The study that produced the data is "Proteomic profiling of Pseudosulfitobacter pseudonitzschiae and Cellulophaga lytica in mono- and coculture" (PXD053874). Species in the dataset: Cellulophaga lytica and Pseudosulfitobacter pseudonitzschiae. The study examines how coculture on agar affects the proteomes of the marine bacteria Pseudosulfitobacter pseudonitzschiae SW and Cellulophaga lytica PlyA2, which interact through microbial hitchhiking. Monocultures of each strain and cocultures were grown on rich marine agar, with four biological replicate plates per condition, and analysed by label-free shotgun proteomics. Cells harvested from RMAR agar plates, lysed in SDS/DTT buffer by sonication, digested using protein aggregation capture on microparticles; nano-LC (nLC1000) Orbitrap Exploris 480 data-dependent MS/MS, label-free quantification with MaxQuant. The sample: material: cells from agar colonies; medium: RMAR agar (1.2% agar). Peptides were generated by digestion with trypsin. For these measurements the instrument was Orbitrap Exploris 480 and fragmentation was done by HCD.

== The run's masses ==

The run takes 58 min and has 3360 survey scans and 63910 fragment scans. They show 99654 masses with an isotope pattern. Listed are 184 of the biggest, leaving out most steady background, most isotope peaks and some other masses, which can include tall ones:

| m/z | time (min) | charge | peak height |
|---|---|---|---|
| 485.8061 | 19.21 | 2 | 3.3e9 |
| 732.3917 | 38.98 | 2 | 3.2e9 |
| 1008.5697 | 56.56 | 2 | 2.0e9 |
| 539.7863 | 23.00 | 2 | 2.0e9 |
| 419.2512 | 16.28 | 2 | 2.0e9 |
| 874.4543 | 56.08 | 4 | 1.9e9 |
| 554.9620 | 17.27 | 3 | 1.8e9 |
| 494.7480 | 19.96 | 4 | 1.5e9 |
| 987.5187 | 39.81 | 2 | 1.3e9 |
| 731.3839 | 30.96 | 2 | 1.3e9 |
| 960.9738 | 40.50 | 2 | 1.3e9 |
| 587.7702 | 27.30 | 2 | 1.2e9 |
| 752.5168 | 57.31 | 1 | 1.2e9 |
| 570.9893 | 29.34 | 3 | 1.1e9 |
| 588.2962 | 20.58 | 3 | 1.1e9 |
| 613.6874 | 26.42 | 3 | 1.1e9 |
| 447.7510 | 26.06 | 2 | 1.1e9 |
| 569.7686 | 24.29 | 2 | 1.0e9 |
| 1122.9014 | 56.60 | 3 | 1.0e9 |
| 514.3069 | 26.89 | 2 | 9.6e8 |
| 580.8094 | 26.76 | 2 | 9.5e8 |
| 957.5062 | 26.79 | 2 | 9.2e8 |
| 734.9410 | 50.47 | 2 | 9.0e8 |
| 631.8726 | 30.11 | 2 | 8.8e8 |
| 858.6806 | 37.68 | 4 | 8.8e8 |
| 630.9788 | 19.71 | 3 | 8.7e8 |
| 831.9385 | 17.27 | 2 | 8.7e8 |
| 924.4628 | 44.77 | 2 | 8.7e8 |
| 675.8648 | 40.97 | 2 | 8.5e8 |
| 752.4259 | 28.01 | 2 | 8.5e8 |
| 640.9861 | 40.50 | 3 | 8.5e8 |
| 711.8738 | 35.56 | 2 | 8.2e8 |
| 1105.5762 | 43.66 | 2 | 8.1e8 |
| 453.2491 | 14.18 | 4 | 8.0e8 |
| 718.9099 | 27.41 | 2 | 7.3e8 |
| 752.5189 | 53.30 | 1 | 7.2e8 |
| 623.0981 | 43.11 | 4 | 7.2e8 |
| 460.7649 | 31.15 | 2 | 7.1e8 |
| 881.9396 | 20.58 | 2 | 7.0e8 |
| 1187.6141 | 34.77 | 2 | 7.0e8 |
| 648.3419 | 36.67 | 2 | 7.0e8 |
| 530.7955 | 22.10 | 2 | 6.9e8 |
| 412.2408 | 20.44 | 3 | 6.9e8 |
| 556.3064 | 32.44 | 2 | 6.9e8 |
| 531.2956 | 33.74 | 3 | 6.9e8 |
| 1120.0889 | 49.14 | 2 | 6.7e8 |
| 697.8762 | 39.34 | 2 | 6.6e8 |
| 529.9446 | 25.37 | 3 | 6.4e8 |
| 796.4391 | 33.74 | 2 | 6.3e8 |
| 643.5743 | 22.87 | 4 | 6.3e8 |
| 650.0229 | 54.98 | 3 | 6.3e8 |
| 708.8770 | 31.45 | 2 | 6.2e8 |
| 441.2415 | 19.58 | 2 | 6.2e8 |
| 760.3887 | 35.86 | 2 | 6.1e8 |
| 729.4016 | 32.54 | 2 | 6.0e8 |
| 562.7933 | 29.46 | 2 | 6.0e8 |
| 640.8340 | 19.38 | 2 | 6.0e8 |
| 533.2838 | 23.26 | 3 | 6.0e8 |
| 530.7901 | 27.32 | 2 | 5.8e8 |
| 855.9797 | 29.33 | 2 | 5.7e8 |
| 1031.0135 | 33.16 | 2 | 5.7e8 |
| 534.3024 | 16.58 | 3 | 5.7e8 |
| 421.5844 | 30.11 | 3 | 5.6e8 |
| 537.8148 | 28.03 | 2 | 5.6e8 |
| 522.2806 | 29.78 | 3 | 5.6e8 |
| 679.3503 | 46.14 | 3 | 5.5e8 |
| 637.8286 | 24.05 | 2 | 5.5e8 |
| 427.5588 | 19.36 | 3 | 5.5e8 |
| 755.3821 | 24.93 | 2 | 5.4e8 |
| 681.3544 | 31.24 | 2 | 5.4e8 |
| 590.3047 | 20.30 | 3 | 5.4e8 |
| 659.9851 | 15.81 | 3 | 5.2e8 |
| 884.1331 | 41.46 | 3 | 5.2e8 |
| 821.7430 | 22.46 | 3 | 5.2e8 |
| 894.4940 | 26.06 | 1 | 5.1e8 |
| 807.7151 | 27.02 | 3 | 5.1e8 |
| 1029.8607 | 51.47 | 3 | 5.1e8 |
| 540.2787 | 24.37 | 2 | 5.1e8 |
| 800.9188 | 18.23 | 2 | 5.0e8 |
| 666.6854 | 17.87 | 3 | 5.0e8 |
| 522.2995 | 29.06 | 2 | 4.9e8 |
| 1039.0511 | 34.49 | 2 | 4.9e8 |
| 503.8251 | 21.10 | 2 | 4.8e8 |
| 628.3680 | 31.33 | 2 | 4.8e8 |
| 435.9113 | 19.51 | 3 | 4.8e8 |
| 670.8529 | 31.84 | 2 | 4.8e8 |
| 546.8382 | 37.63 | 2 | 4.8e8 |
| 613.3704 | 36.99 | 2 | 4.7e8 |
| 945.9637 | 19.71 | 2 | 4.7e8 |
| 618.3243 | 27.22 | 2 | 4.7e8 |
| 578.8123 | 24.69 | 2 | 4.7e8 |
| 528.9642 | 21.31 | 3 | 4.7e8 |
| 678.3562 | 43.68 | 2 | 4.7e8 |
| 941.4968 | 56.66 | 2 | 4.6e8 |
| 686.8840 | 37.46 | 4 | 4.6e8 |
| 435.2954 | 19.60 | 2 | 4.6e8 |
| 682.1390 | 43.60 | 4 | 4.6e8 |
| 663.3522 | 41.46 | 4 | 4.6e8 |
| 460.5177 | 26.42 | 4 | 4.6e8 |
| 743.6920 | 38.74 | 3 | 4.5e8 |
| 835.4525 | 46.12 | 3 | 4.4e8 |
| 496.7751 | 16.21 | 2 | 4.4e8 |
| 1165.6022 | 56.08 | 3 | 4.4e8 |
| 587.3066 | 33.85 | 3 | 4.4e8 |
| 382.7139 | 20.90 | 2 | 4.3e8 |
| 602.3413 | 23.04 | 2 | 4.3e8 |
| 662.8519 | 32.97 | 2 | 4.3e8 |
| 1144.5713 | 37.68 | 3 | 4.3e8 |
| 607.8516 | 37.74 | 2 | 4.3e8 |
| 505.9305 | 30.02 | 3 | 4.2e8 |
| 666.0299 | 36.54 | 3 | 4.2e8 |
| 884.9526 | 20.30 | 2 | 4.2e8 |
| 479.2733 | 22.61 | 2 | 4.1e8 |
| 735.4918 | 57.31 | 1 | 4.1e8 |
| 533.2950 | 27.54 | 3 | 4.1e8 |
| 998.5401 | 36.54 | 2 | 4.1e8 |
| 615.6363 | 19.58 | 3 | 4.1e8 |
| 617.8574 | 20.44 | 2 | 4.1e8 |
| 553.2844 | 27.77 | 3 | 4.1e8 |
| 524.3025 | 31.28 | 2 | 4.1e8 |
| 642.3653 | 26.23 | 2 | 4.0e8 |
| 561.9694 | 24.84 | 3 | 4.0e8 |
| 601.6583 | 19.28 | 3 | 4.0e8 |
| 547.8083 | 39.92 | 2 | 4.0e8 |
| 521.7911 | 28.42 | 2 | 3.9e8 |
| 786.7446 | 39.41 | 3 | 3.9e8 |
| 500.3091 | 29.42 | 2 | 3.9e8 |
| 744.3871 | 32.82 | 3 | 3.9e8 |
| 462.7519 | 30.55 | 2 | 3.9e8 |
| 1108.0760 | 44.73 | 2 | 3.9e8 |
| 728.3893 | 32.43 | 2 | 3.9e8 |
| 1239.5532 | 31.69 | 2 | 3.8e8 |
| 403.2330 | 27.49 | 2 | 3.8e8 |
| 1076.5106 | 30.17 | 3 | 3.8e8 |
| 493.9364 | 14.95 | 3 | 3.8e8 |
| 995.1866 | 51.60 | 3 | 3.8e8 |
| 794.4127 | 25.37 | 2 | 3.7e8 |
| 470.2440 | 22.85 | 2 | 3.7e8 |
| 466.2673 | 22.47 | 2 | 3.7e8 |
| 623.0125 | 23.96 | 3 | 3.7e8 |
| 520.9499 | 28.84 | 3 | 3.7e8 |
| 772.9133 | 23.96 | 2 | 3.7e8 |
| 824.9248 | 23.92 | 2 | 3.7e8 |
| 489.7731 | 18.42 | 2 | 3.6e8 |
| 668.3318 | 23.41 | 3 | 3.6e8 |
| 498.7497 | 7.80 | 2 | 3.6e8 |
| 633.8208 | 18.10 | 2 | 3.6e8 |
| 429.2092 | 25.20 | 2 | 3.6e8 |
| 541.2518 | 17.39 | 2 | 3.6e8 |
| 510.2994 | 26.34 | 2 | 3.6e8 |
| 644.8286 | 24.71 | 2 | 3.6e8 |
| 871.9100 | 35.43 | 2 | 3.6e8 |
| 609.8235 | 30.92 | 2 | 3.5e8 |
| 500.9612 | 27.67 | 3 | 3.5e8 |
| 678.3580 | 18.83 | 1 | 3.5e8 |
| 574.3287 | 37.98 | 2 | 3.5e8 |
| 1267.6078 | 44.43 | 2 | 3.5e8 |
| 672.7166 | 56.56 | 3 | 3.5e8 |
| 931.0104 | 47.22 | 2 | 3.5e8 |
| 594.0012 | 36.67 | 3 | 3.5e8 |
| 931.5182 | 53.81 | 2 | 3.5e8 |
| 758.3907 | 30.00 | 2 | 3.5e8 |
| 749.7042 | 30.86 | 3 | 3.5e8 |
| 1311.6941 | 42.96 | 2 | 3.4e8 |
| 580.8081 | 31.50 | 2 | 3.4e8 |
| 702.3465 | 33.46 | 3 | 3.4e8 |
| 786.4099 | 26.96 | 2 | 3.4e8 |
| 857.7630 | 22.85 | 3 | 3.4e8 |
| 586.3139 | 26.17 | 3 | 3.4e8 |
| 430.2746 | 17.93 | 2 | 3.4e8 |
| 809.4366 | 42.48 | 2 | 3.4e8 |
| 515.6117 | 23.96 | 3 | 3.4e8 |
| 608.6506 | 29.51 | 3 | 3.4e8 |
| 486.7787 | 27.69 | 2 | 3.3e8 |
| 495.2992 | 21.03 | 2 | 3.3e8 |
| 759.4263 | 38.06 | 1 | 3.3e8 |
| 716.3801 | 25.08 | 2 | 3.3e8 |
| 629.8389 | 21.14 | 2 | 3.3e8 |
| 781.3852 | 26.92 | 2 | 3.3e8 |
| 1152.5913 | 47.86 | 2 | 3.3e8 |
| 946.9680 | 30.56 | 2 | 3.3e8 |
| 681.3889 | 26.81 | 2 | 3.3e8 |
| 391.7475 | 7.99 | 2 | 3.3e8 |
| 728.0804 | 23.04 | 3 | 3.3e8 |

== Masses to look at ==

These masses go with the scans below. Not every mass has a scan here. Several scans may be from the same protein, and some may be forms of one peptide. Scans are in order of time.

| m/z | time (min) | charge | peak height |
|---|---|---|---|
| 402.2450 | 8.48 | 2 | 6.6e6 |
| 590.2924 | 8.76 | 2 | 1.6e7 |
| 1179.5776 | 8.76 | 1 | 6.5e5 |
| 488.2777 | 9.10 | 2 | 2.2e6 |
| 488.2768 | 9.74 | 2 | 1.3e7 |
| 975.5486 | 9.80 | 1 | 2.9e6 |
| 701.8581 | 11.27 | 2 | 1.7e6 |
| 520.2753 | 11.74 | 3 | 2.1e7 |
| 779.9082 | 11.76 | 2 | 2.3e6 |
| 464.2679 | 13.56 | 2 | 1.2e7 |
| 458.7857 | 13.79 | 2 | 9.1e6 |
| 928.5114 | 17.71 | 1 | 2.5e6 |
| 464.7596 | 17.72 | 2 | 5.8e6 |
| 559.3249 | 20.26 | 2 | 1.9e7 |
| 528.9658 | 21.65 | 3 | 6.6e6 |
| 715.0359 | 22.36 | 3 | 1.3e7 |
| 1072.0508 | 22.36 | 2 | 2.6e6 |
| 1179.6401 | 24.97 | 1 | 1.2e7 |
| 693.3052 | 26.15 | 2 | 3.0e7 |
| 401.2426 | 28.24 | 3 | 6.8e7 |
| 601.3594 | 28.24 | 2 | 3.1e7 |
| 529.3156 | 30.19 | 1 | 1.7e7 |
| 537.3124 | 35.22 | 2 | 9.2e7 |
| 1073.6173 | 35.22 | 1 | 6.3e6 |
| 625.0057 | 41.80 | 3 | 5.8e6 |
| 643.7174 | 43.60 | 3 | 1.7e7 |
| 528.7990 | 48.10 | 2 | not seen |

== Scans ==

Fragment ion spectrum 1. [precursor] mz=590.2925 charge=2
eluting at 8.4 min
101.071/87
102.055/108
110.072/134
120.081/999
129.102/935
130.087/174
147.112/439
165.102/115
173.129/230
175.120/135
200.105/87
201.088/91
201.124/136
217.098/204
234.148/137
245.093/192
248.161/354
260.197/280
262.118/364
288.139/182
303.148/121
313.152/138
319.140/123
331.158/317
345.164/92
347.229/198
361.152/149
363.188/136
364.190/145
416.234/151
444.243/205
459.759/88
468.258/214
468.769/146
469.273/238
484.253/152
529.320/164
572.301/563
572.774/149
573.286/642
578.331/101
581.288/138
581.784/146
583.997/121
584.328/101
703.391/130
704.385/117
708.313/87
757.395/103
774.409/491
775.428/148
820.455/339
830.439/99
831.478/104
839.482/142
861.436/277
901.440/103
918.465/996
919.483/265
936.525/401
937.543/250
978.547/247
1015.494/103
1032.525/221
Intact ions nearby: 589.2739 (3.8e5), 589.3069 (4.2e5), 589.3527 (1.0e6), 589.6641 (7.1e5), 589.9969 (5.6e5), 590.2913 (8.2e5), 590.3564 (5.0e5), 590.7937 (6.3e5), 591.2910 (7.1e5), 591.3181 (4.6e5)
Candidates:
#1 FNGSGQNQVTK (prob. 0.99)
Source protein: DUF1573 domain-containing protein (Celly_0128, F0RG03)
What each peak is: immonium Q = 101.071 | immonium F = 120.081 | y1-H2O = 129.102 | y1-NH3 = 130.087 | y1 = 147.112 | int. VT-CO = 173.129 | int. VT = 201.124 | b2-NH3 = 245.093 | y2 = 248.161 | b2 = 262.118 | b3 = 319.140 | y3 = 347.229 | y5-NH3 = 572.301 | prec-H2O^2 = 581.288 | prec-NH3^2 = 581.784 | y7 = 774.409 | y8 = 861.436 | y9-NH3 = 901.440 | y9 = 918.465

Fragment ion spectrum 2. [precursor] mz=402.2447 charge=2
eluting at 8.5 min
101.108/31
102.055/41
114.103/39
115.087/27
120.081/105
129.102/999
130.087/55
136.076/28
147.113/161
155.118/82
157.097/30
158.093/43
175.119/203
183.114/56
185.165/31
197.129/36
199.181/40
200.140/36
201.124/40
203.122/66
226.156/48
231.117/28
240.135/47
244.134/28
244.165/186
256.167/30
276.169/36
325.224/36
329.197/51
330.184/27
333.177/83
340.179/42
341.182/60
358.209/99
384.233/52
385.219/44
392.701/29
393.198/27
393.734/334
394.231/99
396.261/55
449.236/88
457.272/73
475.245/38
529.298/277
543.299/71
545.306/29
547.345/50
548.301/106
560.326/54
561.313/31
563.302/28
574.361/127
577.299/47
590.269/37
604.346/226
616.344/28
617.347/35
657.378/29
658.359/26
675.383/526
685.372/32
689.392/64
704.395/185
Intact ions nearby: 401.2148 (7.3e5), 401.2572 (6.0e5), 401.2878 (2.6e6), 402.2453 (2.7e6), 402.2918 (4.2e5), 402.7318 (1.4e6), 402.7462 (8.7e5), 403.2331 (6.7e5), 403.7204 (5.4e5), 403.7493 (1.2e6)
Candidates:
#1 KAFVNPK (prob. 0.99)
Source protein: DUF1573 domain-containing protein (Celly_0128, F0RG03)
What each peak is: a1 = 101.108 | immonium F = 120.081 | y1-H2O = 129.102 | y1-NH3 = 130.087 | y1 = 147.113 | b2-NH3 = 183.114 | b2 = 200.140 | y2-H2O = 226.156 | y2 = 244.165 | b3-H2O = 329.197 | b3-NH3 = 330.184 | y3-NH3 = 341.182 | y3 = 358.209 | prec-NH3^2 = 393.734 | y4 = 457.272 | b5-NH3 = 543.299 | b5 = 560.326 | y5 = 604.346 | b6 = 657.378 | y6-NH3 = 658.359 | y6 = 675.383

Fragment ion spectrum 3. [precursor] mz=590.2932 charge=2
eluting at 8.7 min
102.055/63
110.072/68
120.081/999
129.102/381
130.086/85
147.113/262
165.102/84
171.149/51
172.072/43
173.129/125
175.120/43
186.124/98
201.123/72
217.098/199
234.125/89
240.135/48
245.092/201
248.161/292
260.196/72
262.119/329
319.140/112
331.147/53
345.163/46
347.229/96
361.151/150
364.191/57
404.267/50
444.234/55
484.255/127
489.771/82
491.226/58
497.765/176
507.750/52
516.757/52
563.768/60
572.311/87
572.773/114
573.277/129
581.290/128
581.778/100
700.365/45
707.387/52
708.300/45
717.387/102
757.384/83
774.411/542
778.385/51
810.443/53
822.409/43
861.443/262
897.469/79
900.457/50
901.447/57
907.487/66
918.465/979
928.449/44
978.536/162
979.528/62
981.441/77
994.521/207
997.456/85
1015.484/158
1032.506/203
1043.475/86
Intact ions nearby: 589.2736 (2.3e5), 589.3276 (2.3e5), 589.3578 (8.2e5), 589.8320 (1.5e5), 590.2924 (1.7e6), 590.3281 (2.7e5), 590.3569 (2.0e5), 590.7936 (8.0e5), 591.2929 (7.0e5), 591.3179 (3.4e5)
The same precursor as scan 1 and at about the same time. The peaks in common include that scan's b2, b3, y1, y2, y3, y7, y8 and y9.
Candidates:
#1 FNGSGQNQVTK (prob. 0.99)
Source protein: DUF1573 domain-containing protein (Celly_0128, F0RG03)
What each peak is: immonium F = 120.081 | y1-H2O = 129.102 | y1-NH3 = 130.086 | y1 = 147.113 | int. NG = 172.072 | int. VT-CO = 173.129 | int. VT = 201.123 | a2 = 234.125 | b2-NH3 = 245.092 | y2 = 248.161 | b2 = 262.119 | b3 = 319.140 | y3 = 347.229 | y10-H2O^2 = 507.750 | y10^2 = 516.757 | prec-H2O^2 = 581.290 | prec-NH3^2 = 581.778 | y6-NH3 = 700.365 | y6 = 717.387 | y7-NH3 = 757.384 | y7 = 774.411 | y8 = 861.443 | y9-H2O = 900.457 | y9 = 918.465 | y10-NH3 = 1015.484 | y10 = 1032.506

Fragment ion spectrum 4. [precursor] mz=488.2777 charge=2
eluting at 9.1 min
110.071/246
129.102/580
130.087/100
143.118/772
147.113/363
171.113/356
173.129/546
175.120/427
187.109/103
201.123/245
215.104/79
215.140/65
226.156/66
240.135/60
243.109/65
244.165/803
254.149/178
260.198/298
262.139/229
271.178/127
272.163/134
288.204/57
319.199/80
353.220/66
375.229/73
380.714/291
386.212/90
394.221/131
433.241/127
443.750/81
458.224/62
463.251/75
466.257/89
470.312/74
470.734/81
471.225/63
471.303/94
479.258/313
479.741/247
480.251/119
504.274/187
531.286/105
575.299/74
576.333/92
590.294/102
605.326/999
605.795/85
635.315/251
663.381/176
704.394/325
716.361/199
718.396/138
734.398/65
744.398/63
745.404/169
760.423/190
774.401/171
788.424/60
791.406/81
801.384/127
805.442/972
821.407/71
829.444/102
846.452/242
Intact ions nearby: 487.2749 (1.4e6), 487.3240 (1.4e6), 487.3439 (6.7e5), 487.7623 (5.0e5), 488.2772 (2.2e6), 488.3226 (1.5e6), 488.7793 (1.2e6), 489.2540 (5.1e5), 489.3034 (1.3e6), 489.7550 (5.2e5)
Candidates:
#1 AVTVTANTAK (prob. 0.99)
Source protein: DUF1573 domain-containing protein (Celly_0128, F0RG03)
What each peak is: y1-H2O = 129.102 | y1-NH3 = 130.087 | a2 = 143.118 | y1 = 147.113 | b2 = 171.113 | y2-NH3 = 201.123 | a3 = 244.165 | b3-H2O = 254.149 | b3 = 272.163 | y3 = 319.199 | b4-H2O = 353.220 | y8-H2O^2 = 394.221 | y4 = 433.241 | y9-H2O^2 = 443.750 | y5 = 504.274 | y6 = 605.326 | y7 = 704.394 | y8 = 805.442 | b9 = 829.444

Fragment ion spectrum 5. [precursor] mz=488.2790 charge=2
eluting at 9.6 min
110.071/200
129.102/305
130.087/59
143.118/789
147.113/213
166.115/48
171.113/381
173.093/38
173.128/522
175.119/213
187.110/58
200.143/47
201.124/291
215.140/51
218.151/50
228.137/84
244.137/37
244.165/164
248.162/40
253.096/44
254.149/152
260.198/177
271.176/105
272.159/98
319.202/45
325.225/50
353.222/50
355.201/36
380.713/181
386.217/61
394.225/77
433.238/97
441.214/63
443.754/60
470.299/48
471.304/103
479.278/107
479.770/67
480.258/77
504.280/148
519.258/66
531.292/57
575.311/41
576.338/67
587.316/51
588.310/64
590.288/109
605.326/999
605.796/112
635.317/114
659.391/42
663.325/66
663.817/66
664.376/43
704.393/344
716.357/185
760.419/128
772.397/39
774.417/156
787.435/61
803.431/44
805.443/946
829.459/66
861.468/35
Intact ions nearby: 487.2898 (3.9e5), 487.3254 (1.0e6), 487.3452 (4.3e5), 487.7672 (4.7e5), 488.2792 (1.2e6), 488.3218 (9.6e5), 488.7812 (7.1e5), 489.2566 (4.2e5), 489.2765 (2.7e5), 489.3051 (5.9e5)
Same precursor as scan 4. Recurring here: scan 4's b3, y1, y3, y4, y5, y6, y7 and y8.
Candidates:
#1 AVTVTANTAK (prob. 0.99)
Source protein: DUF1573 domain-containing protein (Celly_0128, F0RG03)
What each peak is: y1-H2O = 129.102 | y1-NH3 = 130.087 | a2 = 143.118 | y1 = 147.113 | b2 = 171.113 | int. TA = 173.093 | y2-NH3 = 201.124 | y2 = 218.151 | a3 = 244.165 | b3-H2O = 254.149 | b3 = 272.159 | y3 = 319.202 | b4-H2O = 353.222 | y8-H2O^2 = 394.225 | y4 = 433.238 | y9-H2O^2 = 443.754 | prec-H2O^2 = 479.278 | prec-NH3^2 = 479.770 | y5 = 504.280 | y6-H2O = 587.316 | y6 = 605.326 | y7 = 704.393 | y8-H2O = 787.435 | y8 = 805.443

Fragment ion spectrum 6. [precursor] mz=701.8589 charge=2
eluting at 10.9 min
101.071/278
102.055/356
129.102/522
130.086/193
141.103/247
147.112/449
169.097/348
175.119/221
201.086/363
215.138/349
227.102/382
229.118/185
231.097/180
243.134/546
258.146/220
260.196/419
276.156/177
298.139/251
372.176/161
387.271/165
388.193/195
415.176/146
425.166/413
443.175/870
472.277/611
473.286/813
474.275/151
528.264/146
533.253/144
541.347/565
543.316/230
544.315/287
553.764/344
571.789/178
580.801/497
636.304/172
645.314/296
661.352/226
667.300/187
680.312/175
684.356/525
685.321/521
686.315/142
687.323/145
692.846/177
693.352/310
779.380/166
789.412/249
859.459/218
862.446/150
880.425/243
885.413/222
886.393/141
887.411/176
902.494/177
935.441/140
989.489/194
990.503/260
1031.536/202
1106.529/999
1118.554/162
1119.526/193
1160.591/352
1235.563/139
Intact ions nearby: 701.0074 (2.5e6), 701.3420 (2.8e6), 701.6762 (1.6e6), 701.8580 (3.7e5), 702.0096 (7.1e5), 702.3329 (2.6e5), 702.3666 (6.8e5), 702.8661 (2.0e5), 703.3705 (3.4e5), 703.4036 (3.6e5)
Candidates:
#1 LEEELQKQEEK (prob. 0.99)
Source protein: histidine kinase (Celly_1787, F0RBX6)
What each peak is: immonium Q = 101.071 | immonium E = 102.055 | y1-H2O = 129.102 | y1-NH3 = 130.086 | y1 = 147.112 | a2 = 215.138 | b2 = 243.134 | y2-H2O = 258.146 | y2 = 276.156 | b3 = 372.176 | y4 = 533.253 | y9-H2O^2 = 571.789 | y10-H2O^2 = 636.304 | y10^2 = 645.314 | y5 = 661.352 | prec-H2O^2 = 692.846 | y6 = 789.412 | y7 = 902.494 | y8 = 1031.536 | y9 = 1160.591

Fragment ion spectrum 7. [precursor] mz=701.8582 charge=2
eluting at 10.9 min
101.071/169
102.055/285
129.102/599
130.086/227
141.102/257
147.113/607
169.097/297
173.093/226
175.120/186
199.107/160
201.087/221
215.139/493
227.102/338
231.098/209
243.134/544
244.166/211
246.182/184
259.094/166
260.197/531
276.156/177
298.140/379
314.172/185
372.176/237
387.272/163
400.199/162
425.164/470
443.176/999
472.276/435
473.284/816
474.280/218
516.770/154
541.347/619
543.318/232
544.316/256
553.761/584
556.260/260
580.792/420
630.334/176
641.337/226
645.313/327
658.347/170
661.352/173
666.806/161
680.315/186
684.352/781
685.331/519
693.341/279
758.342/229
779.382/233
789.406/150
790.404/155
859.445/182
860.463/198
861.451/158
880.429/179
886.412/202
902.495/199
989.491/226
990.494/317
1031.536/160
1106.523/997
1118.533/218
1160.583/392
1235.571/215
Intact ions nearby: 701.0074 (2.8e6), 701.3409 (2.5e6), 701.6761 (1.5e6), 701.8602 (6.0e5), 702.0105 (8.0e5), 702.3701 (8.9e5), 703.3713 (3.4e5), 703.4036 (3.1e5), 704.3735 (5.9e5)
Same precursor as scan 6 and at about the same time. Shared peaks include scan 6's y1, y2, y5, y6, y7, y8, y9 and y10^2.
Candidates:
#1 LEEELQKQEEK (prob. 0.99)
Source protein: histidine kinase (Celly_1787, F0RBX6)
What each peak is: immonium Q = 101.071 | immonium E = 102.055 | y1-H2O = 129.102 | y1-NH3 = 130.086 | y1 = 147.113 | a2 = 215.139 | b2 = 243.134 | y2 = 276.156 | b3 = 372.176 | y9^2 = 580.792 | y10^2 = 645.313 | y5 = 661.352 | prec-NH3^2 = 693.341 | y6 = 789.406 | y7 = 902.495 | y8 = 1031.536 | y9 = 1160.583

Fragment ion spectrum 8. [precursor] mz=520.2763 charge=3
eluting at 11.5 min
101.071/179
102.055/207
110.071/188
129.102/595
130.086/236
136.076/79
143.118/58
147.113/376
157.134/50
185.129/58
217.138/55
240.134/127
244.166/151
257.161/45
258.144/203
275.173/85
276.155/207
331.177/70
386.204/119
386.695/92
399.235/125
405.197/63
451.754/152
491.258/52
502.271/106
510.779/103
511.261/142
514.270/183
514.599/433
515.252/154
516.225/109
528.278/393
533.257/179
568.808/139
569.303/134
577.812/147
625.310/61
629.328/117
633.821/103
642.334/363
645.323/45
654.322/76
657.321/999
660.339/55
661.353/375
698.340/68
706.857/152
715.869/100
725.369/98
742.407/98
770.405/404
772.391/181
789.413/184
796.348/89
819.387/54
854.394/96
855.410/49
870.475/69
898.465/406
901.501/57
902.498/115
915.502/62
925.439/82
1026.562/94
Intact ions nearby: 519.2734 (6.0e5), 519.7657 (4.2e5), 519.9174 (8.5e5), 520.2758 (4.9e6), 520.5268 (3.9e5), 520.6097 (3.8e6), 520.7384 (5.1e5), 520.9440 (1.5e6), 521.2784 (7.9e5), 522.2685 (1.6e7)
Against scan 6, this peptide measures about 156.10 Da heavier. The peaks in common include that scan's y1, y2, y4, y5, y6 and y7. Moved by the same mass: scan 6's b2 to 399.235 (b3 here), b3 to 528.278 (b4 here).
Candidates:
#1 RLEEELQKQEEK (prob. 0.99)
Source protein: histidine kinase (Celly_1787, F0RBX6)
What each peak is: immonium Q = 101.071 | immonium E = 102.055 | y1-H2O = 129.102 | y1-NH3 = 130.086 | y1 = 147.113 | int. QK = 257.161 | y2-H2O = 258.144 | y2 = 276.155 | y5^2 = 331.177 | y6-H2O^2 = 386.204 | y6-NH3^2 = 386.695 | b3 = 399.235 | y3 = 405.197 | y7^2 = 451.754 | prec-H2O^3 = 514.270 | prec-NH3^3 = 514.599 | y4-H2O = 515.252 | b4 = 528.278 | y4 = 533.257 | b9-H2O^2 = 568.808 | b9-NH3^2 = 569.303 | b9^2 = 577.812 | a5 = 629.328 | b10-NH3^2 = 633.821 | b10^2 = 642.334 | b5 = 657.321 | y5 = 661.353 | b11-NH3^2 = 698.340 | b11^2 = 706.857 | a6 = 742.407 | b6 = 770.405 | y6-NH3 = 772.391 | y6 = 789.413 | b7 = 898.465 | y7 = 902.498 | b8 = 1026.562

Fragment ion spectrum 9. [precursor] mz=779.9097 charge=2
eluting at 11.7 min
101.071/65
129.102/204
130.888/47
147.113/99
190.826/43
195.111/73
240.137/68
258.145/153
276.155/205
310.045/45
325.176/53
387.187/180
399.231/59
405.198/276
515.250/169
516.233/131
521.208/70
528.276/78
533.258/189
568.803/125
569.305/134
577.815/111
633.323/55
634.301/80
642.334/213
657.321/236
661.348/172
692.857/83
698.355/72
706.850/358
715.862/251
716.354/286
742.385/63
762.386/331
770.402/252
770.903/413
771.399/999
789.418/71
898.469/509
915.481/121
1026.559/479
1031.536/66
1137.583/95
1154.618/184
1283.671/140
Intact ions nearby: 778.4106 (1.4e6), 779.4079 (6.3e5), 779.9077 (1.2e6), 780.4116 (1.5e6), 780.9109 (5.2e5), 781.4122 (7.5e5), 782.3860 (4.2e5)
The same neutral mass as scan 8, at another charge and at about the same time. Recurring here: scan 8's b10^2, b11^2, y1, y2, y3, y4, y5 and y6.
Candidates:
#1 RLEEELQKQEEK (prob. 0.99)
Source protein: histidine kinase (Celly_1787, F0RBX6)
What each peak is: immonium Q = 101.071 | y1-H2O = 129.102 | y1 = 147.113 | y2-H2O = 258.145 | y2 = 276.155 | y3-H2O = 387.187 | b3 = 399.231 | y3 = 405.198 | y4-H2O = 515.250 | y4-NH3 = 516.233 | b4 = 528.276 | y4 = 533.258 | b9-H2O^2 = 568.803 | b9-NH3^2 = 569.305 | b9^2 = 577.815 | b10-H2O^2 = 633.323 | b10^2 = 642.334 | b5 = 657.321 | y5 = 661.348 | y11-H2O^2 = 692.857 | b11^2 = 706.850 | b6 = 770.402 | prec-H2O^2 = 770.903 | prec-NH3^2 = 771.399 | y6 = 789.418 | b7 = 898.469 | b8 = 1026.559 | y8 = 1031.536 | b9-NH3 = 1137.583 | b9 = 1154.618 | b10 = 1283.671

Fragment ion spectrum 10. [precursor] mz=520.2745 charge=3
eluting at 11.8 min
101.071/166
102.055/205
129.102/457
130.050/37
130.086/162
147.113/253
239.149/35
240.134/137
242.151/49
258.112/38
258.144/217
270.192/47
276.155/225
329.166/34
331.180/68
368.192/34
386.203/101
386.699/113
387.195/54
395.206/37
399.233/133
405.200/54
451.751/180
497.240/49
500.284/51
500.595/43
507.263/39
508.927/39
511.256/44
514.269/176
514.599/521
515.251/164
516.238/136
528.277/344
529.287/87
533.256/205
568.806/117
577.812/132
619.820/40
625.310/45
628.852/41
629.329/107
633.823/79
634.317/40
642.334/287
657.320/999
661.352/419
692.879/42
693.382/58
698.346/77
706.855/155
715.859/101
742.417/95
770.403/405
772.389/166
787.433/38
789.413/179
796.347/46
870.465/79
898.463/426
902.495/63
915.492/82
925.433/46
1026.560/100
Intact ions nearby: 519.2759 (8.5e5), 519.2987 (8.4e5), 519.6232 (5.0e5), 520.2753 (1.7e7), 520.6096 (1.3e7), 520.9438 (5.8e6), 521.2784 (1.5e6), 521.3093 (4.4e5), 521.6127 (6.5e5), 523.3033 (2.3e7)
Same neutral mass as scan 9, in a different charge state and at about the same time. Shared peaks include scan 9's b10^2, b11^2, y1, y2, y3, y4, y5 and y6.
Candidates:
#1 RLEEELQKQEEK (prob. 0.99)
Source protein: histidine kinase (Celly_1787, F0RBX6)
What each peak is: immonium Q = 101.071 | immonium E = 102.055 | y1-H2O = 129.102 | y1-NH3 = 130.086 | y1 = 147.113 | int. LQ = 242.151 | y2-H2O = 258.144 | b2 = 270.192 | y2 = 276.155 | b5^2 = 329.166 | y5^2 = 331.180 | y6-H2O^2 = 386.203 | y6-NH3^2 = 386.699 | y6^2 = 395.206 | b3 = 399.233 | y3 = 405.200 | y7^2 = 451.751 | a4 = 500.284 | y8-H2O^2 = 507.263 | b4-NH3 = 511.256 | prec-H2O^3 = 514.269 | prec-NH3^3 = 514.599 | y4-H2O = 515.251 | b4 = 528.277 | y4 = 533.256 | b9-H2O^2 = 568.806 | b9^2 = 577.812 | a5 = 629.329 | b10-NH3^2 = 633.823 | b10^2 = 642.334 | b5 = 657.320 | y5 = 661.352 | b11-NH3^2 = 698.346 | b11^2 = 706.855 | b6 = 770.403 | y6-NH3 = 772.389 | y6 = 789.413 | a7 = 870.465 | b7 = 898.463 | y7 = 902.495 | b8 = 1026.560

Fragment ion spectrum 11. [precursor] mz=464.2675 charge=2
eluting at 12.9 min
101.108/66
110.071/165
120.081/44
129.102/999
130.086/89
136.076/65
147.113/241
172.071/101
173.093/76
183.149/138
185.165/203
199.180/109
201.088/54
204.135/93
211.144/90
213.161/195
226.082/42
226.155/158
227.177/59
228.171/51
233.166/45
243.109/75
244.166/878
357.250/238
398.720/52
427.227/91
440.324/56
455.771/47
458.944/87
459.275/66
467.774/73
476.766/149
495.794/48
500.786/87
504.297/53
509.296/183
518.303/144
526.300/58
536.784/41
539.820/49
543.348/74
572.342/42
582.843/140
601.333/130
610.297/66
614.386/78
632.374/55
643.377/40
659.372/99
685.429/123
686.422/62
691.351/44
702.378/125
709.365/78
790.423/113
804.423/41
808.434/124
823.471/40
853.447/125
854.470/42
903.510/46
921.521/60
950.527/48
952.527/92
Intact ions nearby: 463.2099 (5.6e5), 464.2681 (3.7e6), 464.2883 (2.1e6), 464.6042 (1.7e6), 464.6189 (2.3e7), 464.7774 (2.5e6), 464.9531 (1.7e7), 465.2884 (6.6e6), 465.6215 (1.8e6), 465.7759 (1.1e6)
Candidates:
#1 NGAAASVPLK (prob. 0.80)
#2 NGAAASVLPK (prob. 0.10)
Source protein: DUF1573 domain-containing protein (Celly_0128, F0RG03), if the peptide is right
What each peak is for the leading candidate: immonium K = 101.108 | y1-H2O = 129.102 | y1-NH3 = 130.086 | y1 = 147.113 | b2 = 172.071 | b3-NH3 = 226.082 | b3 = 243.109 | y3 = 357.250 | y5 = 543.348 | y6 = 614.386 | y7 = 685.429

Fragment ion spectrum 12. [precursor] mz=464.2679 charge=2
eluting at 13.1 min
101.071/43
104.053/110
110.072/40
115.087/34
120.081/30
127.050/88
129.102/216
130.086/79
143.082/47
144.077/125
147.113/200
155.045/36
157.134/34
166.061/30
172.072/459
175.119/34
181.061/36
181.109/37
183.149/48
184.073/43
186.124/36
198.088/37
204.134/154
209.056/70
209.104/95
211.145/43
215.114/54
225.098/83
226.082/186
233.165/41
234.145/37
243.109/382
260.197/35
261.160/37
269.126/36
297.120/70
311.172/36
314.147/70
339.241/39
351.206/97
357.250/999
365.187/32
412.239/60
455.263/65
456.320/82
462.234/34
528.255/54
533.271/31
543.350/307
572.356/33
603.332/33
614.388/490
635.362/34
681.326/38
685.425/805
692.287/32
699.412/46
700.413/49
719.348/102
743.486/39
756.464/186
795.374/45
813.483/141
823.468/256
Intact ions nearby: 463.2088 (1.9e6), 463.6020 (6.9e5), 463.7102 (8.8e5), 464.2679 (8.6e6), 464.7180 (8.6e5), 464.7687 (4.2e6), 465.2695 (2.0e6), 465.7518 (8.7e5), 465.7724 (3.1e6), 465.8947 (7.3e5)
Candidates:
#1 NGAAASVPLK (prob. 0.99)
Source protein: DUF1573 domain-containing protein (Celly_0128, F0RG03)
What each peak is: int. AA-CO = 115.087 | y1-H2O = 129.102 | y1-NH3 = 130.086 | int. AA = 143.082 | a2 = 144.077 | y1 = 147.113 | b2-NH3 = 155.045 | b2 = 172.072 | int. PL-CO = 183.149 | int. PL = 211.145 | a3 = 215.114 | b3-H2O = 225.098 | b3-NH3 = 226.082 | b3 = 243.109 | y2 = 260.197 | b4-NH3 = 297.120 | b4 = 314.147 | y3-H2O = 339.241 | y3 = 357.250 | prec-H2O^2 = 455.263 | y4 = 456.320 | y5 = 543.350 | y6 = 614.388 | y7 = 685.425 | y8 = 756.464 | y9 = 813.483

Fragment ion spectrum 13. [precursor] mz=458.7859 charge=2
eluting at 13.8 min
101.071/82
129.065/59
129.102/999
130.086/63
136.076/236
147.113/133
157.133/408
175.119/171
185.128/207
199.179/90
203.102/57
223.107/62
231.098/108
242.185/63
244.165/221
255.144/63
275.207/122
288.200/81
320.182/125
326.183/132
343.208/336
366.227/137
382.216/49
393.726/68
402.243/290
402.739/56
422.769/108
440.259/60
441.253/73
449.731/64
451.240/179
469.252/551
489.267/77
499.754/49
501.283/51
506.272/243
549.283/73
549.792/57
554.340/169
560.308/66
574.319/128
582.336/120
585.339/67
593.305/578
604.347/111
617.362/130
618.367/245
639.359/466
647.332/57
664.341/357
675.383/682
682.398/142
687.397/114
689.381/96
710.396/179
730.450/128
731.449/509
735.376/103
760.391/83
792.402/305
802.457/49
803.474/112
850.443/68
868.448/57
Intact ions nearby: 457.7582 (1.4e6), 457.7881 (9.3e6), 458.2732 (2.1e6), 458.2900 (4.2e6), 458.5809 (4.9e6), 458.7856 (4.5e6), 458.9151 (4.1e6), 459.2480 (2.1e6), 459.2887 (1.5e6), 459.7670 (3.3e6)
Relative to scan 2, the neutral mass is about 113.08 Da heavier. The peaks in common include that scan's y1, y2, y5 and y6.
Candidates:
#1 IKAFVNPK (prob. 0.75)
#2 anything else (prob. 0.25)
Source protein: DUF1573 domain-containing protein (Celly_0128, F0RG03), if the peptide is right
What each peak is: y1-H2O = 129.102 | y1-NH3 = 130.086 | y1 = 147.113 | b2 = 242.185 | y2 = 244.165 | y7-NH3^2 = 393.726 | y7^2 = 402.243 | y5 = 604.347 | y6 = 675.383 | y7 = 803.474

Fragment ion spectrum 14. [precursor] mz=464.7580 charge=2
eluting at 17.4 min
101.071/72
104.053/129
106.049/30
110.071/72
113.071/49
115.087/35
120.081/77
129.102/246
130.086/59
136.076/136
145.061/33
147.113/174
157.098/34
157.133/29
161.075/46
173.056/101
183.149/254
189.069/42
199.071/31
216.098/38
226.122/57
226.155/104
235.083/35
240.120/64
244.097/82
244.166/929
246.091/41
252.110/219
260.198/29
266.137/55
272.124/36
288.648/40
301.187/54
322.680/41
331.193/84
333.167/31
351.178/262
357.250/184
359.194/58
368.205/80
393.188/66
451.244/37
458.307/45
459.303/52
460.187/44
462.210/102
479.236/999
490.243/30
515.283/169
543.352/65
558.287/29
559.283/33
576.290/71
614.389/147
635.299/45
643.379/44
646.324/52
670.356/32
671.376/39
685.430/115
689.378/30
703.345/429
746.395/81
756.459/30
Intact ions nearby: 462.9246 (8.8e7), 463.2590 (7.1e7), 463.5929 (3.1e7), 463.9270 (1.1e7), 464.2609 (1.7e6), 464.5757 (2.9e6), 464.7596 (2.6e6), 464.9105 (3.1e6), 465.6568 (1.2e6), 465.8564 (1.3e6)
Relative to scan 12, the neutral mass is about 0.98 Da heavier. The peaks in common include scan 12's y1, y2, y3, y5, y6, y7 and y8. Moved by the same mass: scan 12's b2 to 173.056.
Candidates:
#1 N(+0.98)GAAASVPLK (prob. 0.98)
Source protein: DUF1573 domain-containing protein (Celly_0128, F0RG03)
What each peak is: y1-H2O = 129.102 | y1-NH3 = 130.086 | a2 = 145.061 | y1 = 147.113 | b2 = 173.056 | a3 = 216.098 | b3 = 244.097 | y2 = 260.198 | y3 = 357.250 | y5 = 543.352 | y6 = 614.389 | y7 = 685.430 | y8 = 756.459

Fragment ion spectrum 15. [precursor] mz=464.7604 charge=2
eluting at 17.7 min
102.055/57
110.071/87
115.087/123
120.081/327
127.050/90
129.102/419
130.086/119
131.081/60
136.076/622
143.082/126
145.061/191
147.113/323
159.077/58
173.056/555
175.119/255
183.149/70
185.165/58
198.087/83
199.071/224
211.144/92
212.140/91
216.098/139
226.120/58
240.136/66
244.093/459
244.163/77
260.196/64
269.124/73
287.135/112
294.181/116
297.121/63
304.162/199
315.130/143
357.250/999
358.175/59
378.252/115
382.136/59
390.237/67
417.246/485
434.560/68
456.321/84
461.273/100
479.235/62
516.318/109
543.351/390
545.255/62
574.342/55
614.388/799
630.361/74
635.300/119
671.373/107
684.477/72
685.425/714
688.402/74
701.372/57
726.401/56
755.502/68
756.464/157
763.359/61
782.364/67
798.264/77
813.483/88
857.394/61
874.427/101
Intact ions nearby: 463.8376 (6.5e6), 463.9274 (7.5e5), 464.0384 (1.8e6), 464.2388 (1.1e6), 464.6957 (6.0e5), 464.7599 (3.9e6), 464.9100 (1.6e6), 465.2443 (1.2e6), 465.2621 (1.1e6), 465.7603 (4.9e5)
Same precursor as scan 14 and at about the same time. The peaks in common include that scan's b3, y1, y2, y3, y5, y6, y7 and y8.
Candidates:
#1 N(+0.98)GAAASVPLK (prob. 0.99)
Source protein: DUF1573 domain-containing protein (Celly_0128, F0RG03)
What each peak is: int. AA-CO = 115.087 | y1-H2O = 129.102 | y1-NH3 = 130.086 | int. AS-CO = 131.081 | int. AA = 143.082 | a2 = 145.061 | y1 = 147.113 | int. AS = 159.077 | b2 = 173.056 | int. PL-CO = 183.149 | int. PL = 211.144 | a3 = 216.098 | b3 = 244.093 | y2 = 260.196 | a4 = 287.135 | b4-H2O = 297.121 | b4 = 315.130 | y3 = 357.250 | y4 = 456.321 | y5 = 543.351 | y6 = 614.388 | y7 = 685.425 | y8 = 756.464 | y9 = 813.483

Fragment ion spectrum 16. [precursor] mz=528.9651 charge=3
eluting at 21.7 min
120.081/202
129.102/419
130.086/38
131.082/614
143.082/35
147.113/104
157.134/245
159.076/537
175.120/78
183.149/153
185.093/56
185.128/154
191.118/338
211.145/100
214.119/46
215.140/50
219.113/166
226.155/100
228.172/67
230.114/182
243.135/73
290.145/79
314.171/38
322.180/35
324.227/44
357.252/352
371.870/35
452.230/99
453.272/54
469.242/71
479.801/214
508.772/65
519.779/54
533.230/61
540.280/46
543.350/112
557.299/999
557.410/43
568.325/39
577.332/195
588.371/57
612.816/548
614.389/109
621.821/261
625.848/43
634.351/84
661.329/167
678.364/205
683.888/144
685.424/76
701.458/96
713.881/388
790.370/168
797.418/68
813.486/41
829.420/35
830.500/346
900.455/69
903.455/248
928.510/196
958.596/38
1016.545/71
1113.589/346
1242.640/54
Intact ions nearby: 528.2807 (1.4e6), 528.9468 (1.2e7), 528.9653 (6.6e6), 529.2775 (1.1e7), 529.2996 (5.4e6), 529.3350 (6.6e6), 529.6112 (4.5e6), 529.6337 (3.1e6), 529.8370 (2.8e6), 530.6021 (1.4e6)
Compared with scan 15, the neutral mass is about 656.37 Da heavier. Recurring here: scan 15's y1, y3, y5, y6, y7 and y9. Shifted by that mass: scan 15's b2 to 829.420 (b8 here), b3 to 900.455 (b9 here).
Candidates:
#1 AFVNPKN(+0.98)GAAASVPLK (prob. 0.99)
Source protein: DUF1573 domain-containing protein (Celly_0128, F0RG03)
What each peak is: immonium F = 120.081 | y1-H2O = 129.102 | y1-NH3 = 130.086 | y1 = 147.113 | a2 = 191.118 | int. AAA = 214.119 | b2 = 219.113 | int. AAS = 230.114 | y3 = 357.252 | int. PKN(+0.98)GA = 469.242 | int. PKN(+0.98)GAA = 540.280 | y5 = 543.350 | y12-H2O^2 = 568.325 | y12^2 = 577.332 | y6 = 614.389 | y13^2 = 634.351 | y14^2 = 683.888 | y7 = 685.424 | y9 = 813.486 | b8 = 829.420 | b9 = 900.455 | y10 = 928.510

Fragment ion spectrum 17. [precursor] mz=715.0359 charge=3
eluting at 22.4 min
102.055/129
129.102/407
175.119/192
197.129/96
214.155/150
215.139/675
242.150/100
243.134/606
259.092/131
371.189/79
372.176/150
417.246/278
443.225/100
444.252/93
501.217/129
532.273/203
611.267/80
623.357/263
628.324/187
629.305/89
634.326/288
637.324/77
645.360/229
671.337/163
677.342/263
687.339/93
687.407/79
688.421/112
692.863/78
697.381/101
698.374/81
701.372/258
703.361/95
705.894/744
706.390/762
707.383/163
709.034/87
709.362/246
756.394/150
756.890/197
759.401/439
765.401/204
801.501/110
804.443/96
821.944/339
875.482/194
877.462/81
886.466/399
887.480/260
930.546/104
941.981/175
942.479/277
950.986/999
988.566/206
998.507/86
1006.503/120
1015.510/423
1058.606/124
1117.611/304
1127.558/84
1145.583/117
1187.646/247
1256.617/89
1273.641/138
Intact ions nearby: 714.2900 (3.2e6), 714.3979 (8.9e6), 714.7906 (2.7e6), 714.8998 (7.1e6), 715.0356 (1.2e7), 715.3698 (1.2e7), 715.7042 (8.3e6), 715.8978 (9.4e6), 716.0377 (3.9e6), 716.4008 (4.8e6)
Relative to scan 6, the neutral mass is about 740.38 Da heavier. Recurring here: that scan's b2 and b3. Moved by the same mass, divided by the ion's charge: scan 6's y4 to 1273.641 (y10 here), y10^2 to 1015.510 (y16^2 here).
Candidates:
#1 LEEELQKQEEKNLDLER (prob. 0.99)
Source protein: histidine kinase (Celly_1787, F0RBX6)
What each peak is: immonium E = 102.055 | y1 = 175.119 | int. LQ-CO = 214.155 | a2 = 215.139 | int. LQ = 242.150 | b2 = 243.134 | int. EE = 259.092 | b3 = 372.176 | y3 = 417.246 | y7^2 = 444.252 | b4 = 501.217 | y4 = 532.273 | y5-NH3 = 628.324 | y15^3 = 634.326 | y10^2 = 637.324 | y5 = 645.360 | y16^3 = 677.342 | y11^2 = 701.372 | prec-H2O^3 = 709.034 | prec-NH3^3 = 709.362 | y12-H2O^2 = 756.394 | y12-NH3^2 = 756.890 | y6 = 759.401 | y12^2 = 765.401 | y13^2 = 821.944 | y14-H2O^2 = 877.462 | y14^2 = 886.466 | y15-H2O^2 = 941.981 | y15-NH3^2 = 942.479 | y15^2 = 950.986 | b8 = 998.507 | y16-H2O^2 = 1006.503 | y16^2 = 1015.510 | b9 = 1127.558 | y9 = 1145.583 | b10 = 1256.617 | y10 = 1273.641
Apparently also in the isolation window: NAKELAELNTSLK (2+, m/z 715.90): b4 = 443.225 | y7 = 804.443 | y8 = 875.482 | y9 = 988.566 | y10 = 1117.611

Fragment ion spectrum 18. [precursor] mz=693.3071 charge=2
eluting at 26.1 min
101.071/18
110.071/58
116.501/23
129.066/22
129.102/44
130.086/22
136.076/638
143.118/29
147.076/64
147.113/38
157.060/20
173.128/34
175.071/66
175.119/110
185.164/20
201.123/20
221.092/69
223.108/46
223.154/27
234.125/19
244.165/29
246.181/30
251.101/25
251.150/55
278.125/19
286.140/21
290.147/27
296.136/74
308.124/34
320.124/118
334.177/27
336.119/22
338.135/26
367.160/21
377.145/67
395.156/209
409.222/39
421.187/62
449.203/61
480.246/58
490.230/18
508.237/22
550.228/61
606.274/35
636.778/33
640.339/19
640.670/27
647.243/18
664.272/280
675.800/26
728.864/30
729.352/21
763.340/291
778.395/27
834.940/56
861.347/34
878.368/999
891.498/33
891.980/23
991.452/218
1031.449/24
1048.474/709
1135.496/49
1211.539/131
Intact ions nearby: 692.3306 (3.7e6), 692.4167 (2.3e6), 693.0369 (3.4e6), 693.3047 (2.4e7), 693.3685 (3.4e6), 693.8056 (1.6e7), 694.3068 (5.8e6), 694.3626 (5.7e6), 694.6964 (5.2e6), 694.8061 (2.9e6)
Candidates:
#1 SSYGIDVNEMDR (prob. 0.99)
Source protein: histidine kinase (Celly_1787, F0RBX6)
What each peak is: immonium Y = 136.076 | a2 = 147.076 | b2-H2O = 157.060 | b2 = 175.071 | y1 = 175.119 | int. YG = 221.092 | int. SY-CO = 223.108 | int. SY = 251.101 | int. GID = 286.140 | y2 = 290.147 | int. SYG = 308.124 | b3-H2O = 320.124 | int. YGI = 334.177 | b3 = 338.135 | a4 = 367.160 | b4-H2O = 377.145 | b4 = 395.156 | y3 = 421.187 | int. YGID = 449.203 | a5 = 480.246 | b5-H2O = 490.230 | b5 = 508.237 | y4 = 550.228 | y10^2 = 606.274 | y5-NH3 = 647.243 | y5 = 664.272 | y6 = 763.340 | y7-NH3 = 861.347 | y7 = 878.368 | y8 = 991.452 | y9-NH3 = 1031.449 | y9 = 1048.474 | y10 = 1211.539

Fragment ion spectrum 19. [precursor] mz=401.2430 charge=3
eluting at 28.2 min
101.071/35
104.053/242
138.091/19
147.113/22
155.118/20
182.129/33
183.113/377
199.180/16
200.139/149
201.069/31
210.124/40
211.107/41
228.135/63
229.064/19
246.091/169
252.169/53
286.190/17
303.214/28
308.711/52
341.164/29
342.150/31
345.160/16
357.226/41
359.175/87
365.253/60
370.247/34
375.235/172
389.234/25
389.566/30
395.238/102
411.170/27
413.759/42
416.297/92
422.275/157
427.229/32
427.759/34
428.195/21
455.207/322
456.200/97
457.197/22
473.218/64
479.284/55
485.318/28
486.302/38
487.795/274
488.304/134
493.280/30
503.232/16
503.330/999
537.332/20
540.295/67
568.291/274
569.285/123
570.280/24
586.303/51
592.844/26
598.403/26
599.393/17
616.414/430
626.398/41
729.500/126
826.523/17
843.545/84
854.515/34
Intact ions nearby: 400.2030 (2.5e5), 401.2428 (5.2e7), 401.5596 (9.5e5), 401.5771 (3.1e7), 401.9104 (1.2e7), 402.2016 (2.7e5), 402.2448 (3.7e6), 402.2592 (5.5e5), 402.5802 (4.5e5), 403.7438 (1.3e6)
Candidates:
#1 QVMNLLSLRK (prob. 0.99)
Source protein: histidine kinase (Celly_1787, F0RBX6)
What each peak is: a1 = 101.071 | immonium M = 104.053 | y1 = 147.113 | a2 = 200.139 | b2-H2O = 210.124 | b2-NH3 = 211.107 | b2 = 228.135 | int. MN = 246.091 | y4^2 = 252.169 | y2-NH3 = 286.190 | y2 = 303.214 | y5^2 = 308.711 | b3-H2O = 341.164 | b3-NH3 = 342.150 | int. VMN = 345.160 | int. SLR = 357.226 | b3 = 359.175 | y6^2 = 365.253 | prec-H2O^3 = 395.238 | y7-NH3^2 = 413.759 | y3 = 416.297 | y7^2 = 422.275 | b4-H2O = 455.207 | b4 = 473.218 | y8-NH3^2 = 479.284 | y4-H2O = 485.318 | y4-NH3 = 486.302 | y8^2 = 487.795 | y4 = 503.330 | y9^2 = 537.332 | b5-H2O = 568.291 | b5 = 586.303 | y5-H2O = 598.403 | y5-NH3 = 599.393 | y5 = 616.414 | y6 = 729.500 | y7-NH3 = 826.523 | y7 = 843.545

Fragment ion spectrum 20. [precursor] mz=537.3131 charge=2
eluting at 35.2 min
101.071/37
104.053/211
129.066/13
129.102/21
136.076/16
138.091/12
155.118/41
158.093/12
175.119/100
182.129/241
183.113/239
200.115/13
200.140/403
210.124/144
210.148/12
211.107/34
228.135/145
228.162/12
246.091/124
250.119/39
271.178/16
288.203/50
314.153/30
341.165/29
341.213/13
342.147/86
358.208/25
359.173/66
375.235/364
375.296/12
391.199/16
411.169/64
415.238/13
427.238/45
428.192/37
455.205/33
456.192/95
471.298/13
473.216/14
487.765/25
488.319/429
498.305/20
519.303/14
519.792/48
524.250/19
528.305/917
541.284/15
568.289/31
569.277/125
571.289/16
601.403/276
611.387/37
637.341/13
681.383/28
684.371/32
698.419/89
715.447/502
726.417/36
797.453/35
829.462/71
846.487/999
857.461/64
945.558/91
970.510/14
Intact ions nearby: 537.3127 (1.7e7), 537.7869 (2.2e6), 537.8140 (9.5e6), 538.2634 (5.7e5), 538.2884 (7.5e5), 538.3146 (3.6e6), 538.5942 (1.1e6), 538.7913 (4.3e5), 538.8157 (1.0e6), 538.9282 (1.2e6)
Compared with scan 19, the neutral mass is about 128.10 Da lighter. The peaks in common include that scan's b2, b3 and b4. Moved by the same mass: that scan's y2 to 175.119 (y1 here), y3 to 288.203 (y2 here), y4 to 375.235 (y3 here), y5 to 488.319 (y4 here), y6 to 601.403 (y5 here).
Candidates:
#1 QVMNLLSLR (prob. 0.99)
Source protein: histidine kinase (Celly_1787, F0RBX6)
What each peak is: a1 = 101.071 | immonium M = 104.053 | y1-NH3 = 158.093 | y1 = 175.119 | a2 = 200.140 | b2-H2O = 210.124 | b2-NH3 = 211.107 | b2 = 228.135 | int. MN = 246.091 | y2-NH3 = 271.178 | y2 = 288.203 | b3-H2O = 341.165 | b3-NH3 = 342.147 | y3-NH3 = 358.208 | b3 = 359.173 | y3 = 375.235 | y7-NH3^2 = 415.238 | b4-H2O = 455.205 | b4-NH3 = 456.192 | b4 = 473.216 | y4 = 488.319 | prec-H2O^2 = 528.305 | b5-H2O = 568.289 | b5-NH3 = 569.277 | y5 = 601.403 | y6-NH3 = 698.419 | y6 = 715.447 | y7-NH3 = 829.462 | y7 = 846.487 | y8 = 945.558

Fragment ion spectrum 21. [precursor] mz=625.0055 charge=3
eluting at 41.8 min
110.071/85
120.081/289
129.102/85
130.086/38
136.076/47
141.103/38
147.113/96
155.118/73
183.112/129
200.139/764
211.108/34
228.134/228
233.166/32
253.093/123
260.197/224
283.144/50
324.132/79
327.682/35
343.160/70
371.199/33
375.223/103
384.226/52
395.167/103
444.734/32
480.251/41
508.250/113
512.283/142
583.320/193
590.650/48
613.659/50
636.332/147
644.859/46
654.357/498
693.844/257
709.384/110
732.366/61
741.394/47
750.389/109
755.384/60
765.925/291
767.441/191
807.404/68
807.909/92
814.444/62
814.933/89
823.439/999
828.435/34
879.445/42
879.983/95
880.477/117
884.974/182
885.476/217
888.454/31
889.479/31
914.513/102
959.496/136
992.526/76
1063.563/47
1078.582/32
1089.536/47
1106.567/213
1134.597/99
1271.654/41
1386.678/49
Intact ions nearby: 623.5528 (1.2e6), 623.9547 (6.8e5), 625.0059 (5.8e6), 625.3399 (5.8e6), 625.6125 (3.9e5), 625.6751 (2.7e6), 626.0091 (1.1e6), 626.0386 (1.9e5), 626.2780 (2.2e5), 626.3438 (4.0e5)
Candidates:
#1 NLDLERFAFIAAHDLK (prob. 0.99)
Source protein: histidine kinase (Celly_1787, F0RBX6)
What each peak is: immonium H = 110.071 | immonium F = 120.081 | y1-H2O = 129.102 | y1-NH3 = 130.086 | y1 = 147.113 | a2 = 200.139 | b2-NH3 = 211.108 | b2 = 228.134 | int. HD = 253.093 | y2 = 260.197 | int. AHD = 324.132 | y6^2 = 327.682 | b3 = 343.160 | b6^2 = 371.199 | y3 = 375.223 | y7^2 = 384.226 | int. AAHD = 395.167 | b7^2 = 444.734 | b8^2 = 480.251 | y4 = 512.283 | y5 = 583.320 | y11^2 = 644.859 | y6 = 654.357 | y12^2 = 709.384 | b6 = 741.394 | y13^2 = 765.925 | y7 = 767.441 | b14^2 = 807.404 | b14^2+i = 807.909 | y14-H2O^2 = 814.444 | y14-NH3^2 = 814.933 | y14^2 = 823.439 | y15^2 = 879.983 | y15^2+i = 880.477 | b7 = 888.454 | y8 = 914.513 | b8 = 959.496 | b9-NH3 = 1089.536 | b9 = 1106.567

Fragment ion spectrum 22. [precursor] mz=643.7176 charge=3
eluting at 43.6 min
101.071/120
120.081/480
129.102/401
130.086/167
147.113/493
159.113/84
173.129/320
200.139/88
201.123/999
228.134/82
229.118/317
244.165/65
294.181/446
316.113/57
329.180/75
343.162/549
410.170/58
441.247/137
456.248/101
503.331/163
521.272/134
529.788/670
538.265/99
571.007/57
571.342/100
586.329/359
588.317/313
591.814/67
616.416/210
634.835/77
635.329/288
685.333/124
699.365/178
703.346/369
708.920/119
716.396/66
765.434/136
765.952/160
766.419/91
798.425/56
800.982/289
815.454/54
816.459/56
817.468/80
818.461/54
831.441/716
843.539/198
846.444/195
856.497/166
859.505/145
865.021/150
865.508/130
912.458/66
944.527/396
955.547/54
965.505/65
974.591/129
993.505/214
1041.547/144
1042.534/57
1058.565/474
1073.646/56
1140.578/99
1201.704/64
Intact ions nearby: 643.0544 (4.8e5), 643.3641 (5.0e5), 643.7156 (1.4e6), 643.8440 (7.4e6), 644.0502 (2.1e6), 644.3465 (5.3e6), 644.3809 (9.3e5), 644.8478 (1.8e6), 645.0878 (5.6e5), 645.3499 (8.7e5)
Against scan 19, the neutral mass is about 727.42 Da heavier. Shared peaks include that scan's y1, y4, y5 and y7. Moved by the same mass: that scan's b2 to 955.547 (b9 here).
Candidates:
#1 SLQALSKQVMNLLSLRK (prob. 0.99)
Source protein: histidine kinase (Celly_1787, F0RBX6)
What each peak is: immonium Q = 101.071 | y1-H2O = 129.102 | y1-NH3 = 130.086 | y1 = 147.113 | a2 = 173.129 | y3-NH3^2 = 200.139 | b2 = 201.123 | b3 = 329.180 | y4 = 503.331 | b11-H2O^2 = 591.814 | y5 = 616.416 | y12^2 = 708.920 | y14^2 = 800.982 | y7 = 843.539 | b8 = 856.497 | y15^2 = 865.021 | b9 = 955.547 | y8 = 974.591 | y9 = 1073.646 | y10 = 1201.704
Apparently also in the isolation window: DLNLKDFFFK (2+, m/z 643.84): b2 = 229.118 | y2 = 294.181 | b3 = 343.162 | y3 = 441.247 | b4 = 456.248 | y4 = 588.317 | b6 = 699.365 | y5 = 703.346 | y6 = 831.441 | y7 = 944.527 | b8 = 993.505 | y8 = 1058.565 | b9 = 1140.578

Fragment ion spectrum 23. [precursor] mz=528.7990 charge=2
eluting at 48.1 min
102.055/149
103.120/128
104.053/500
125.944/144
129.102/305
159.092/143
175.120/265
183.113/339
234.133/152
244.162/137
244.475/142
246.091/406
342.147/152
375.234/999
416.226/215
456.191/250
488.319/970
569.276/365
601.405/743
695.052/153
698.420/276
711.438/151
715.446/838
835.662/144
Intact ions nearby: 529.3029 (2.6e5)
Relative to scan 20, the neutral mass is about 17.03 Da lighter. The peaks in common include scan 20's y1, y3, y4, y5 and y6. Shifted by that mass: scan 20's b3 to 342.147, b4 to 456.191.
Candidates:
#1 (-17.03)-QVMNLLSLR (prob. 0.99)
Source protein: histidine kinase (Celly_1787, F0RBX6)
What each peak is: immonium M = 104.053 | y1 = 175.120 | a2 = 183.113 | int. MN = 246.091 | b3 = 342.147 | y3 = 375.234 | b4 = 456.191 | y4 = 488.319 | b5 = 569.276 | y5 = 601.405 | y6-NH3 = 698.420 | y6 = 715.446

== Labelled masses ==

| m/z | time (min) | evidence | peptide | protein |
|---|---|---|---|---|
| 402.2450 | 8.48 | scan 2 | KAFVNPK | DUF1573 domain-containing protein (F0RG03) |
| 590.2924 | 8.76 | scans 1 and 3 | FNGSGQNQVTK | DUF1573 domain-containing protein (F0RG03) |
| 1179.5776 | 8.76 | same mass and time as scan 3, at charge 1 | FNGSGQNQVTK | DUF1573 domain-containing protein (F0RG03) |
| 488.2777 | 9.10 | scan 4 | AVTVTANTAK | DUF1573 domain-containing protein (F0RG03) |
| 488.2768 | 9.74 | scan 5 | AVTVTANTAK | DUF1573 domain-containing protein (F0RG03) |
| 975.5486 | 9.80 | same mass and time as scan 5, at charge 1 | AVTVTANTAK | DUF1573 domain-containing protein (F0RG03) |
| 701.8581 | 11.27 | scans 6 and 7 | LEEELQKQEEK | histidine kinase (F0RBX6) |
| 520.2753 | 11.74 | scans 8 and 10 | RLEEELQKQEEK | histidine kinase (F0RBX6) |
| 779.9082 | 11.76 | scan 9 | RLEEELQKQEEK | histidine kinase (F0RBX6) |
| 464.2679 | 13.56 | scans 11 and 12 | NGAAASVPLK | DUF1573 domain-containing protein (F0RG03) |
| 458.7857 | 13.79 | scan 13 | IKAFVNPK (uncertain) | DUF1573 domain-containing protein (F0RG03), if the peptide is right |
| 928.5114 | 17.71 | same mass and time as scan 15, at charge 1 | N(+0.98)GAAASVPLK | DUF1573 domain-containing protein (F0RG03) |
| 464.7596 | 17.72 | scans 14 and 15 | N(+0.98)GAAASVPLK | DUF1573 domain-containing protein (F0RG03) |
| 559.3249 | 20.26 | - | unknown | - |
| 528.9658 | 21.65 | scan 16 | AFVNPKN(+0.98)GAAASVPLK | DUF1573 domain-containing protein (F0RG03) |
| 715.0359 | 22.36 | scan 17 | LEEELQKQEEKNLDLER | histidine kinase (F0RBX6) |
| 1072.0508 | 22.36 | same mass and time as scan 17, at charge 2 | LEEELQKQEEKNLDLER | histidine kinase (F0RBX6) |
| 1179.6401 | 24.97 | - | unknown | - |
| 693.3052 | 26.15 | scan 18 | SSYGIDVNEMDR | histidine kinase (F0RBX6) |
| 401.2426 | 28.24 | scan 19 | QVMNLLSLRK | histidine kinase (F0RBX6) |
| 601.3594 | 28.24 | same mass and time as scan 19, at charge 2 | QVMNLLSLRK | histidine kinase (F0RBX6) |
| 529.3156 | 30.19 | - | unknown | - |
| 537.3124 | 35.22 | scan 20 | QVMNLLSLR | histidine kinase (F0RBX6) |
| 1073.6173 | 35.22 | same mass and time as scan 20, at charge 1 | QVMNLLSLR | histidine kinase (F0RBX6) |
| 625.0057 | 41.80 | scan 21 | NLDLERFAFIAAHDLK | histidine kinase (F0RBX6) |
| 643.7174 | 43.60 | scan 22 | SLQALSKQVMNLLSLRK | histidine kinase (F0RBX6) |
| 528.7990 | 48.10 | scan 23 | (-17.03)-QVMNLLSLR | histidine kinase (F0RBX6) |

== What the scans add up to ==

- Scans 1, 2, 3, 4, 5, 12, 14, 15 and 16: 5 peptides of DUF1573 domain-containing protein (Celly_0128, F0RG03). These scans cover residues 115-135 and 143-159 of its 159 residues. Scans 11 and 13 may belong here too.
- Scans 6, 7, 8, 9, 10, 17, 18, 19, 20, 21, 22 and 23: 8 peptides of histidine kinase (Celly_1787, F0RBX6). These scans cover residues 61-72, 147-163 and 167-194 of its 400 residues.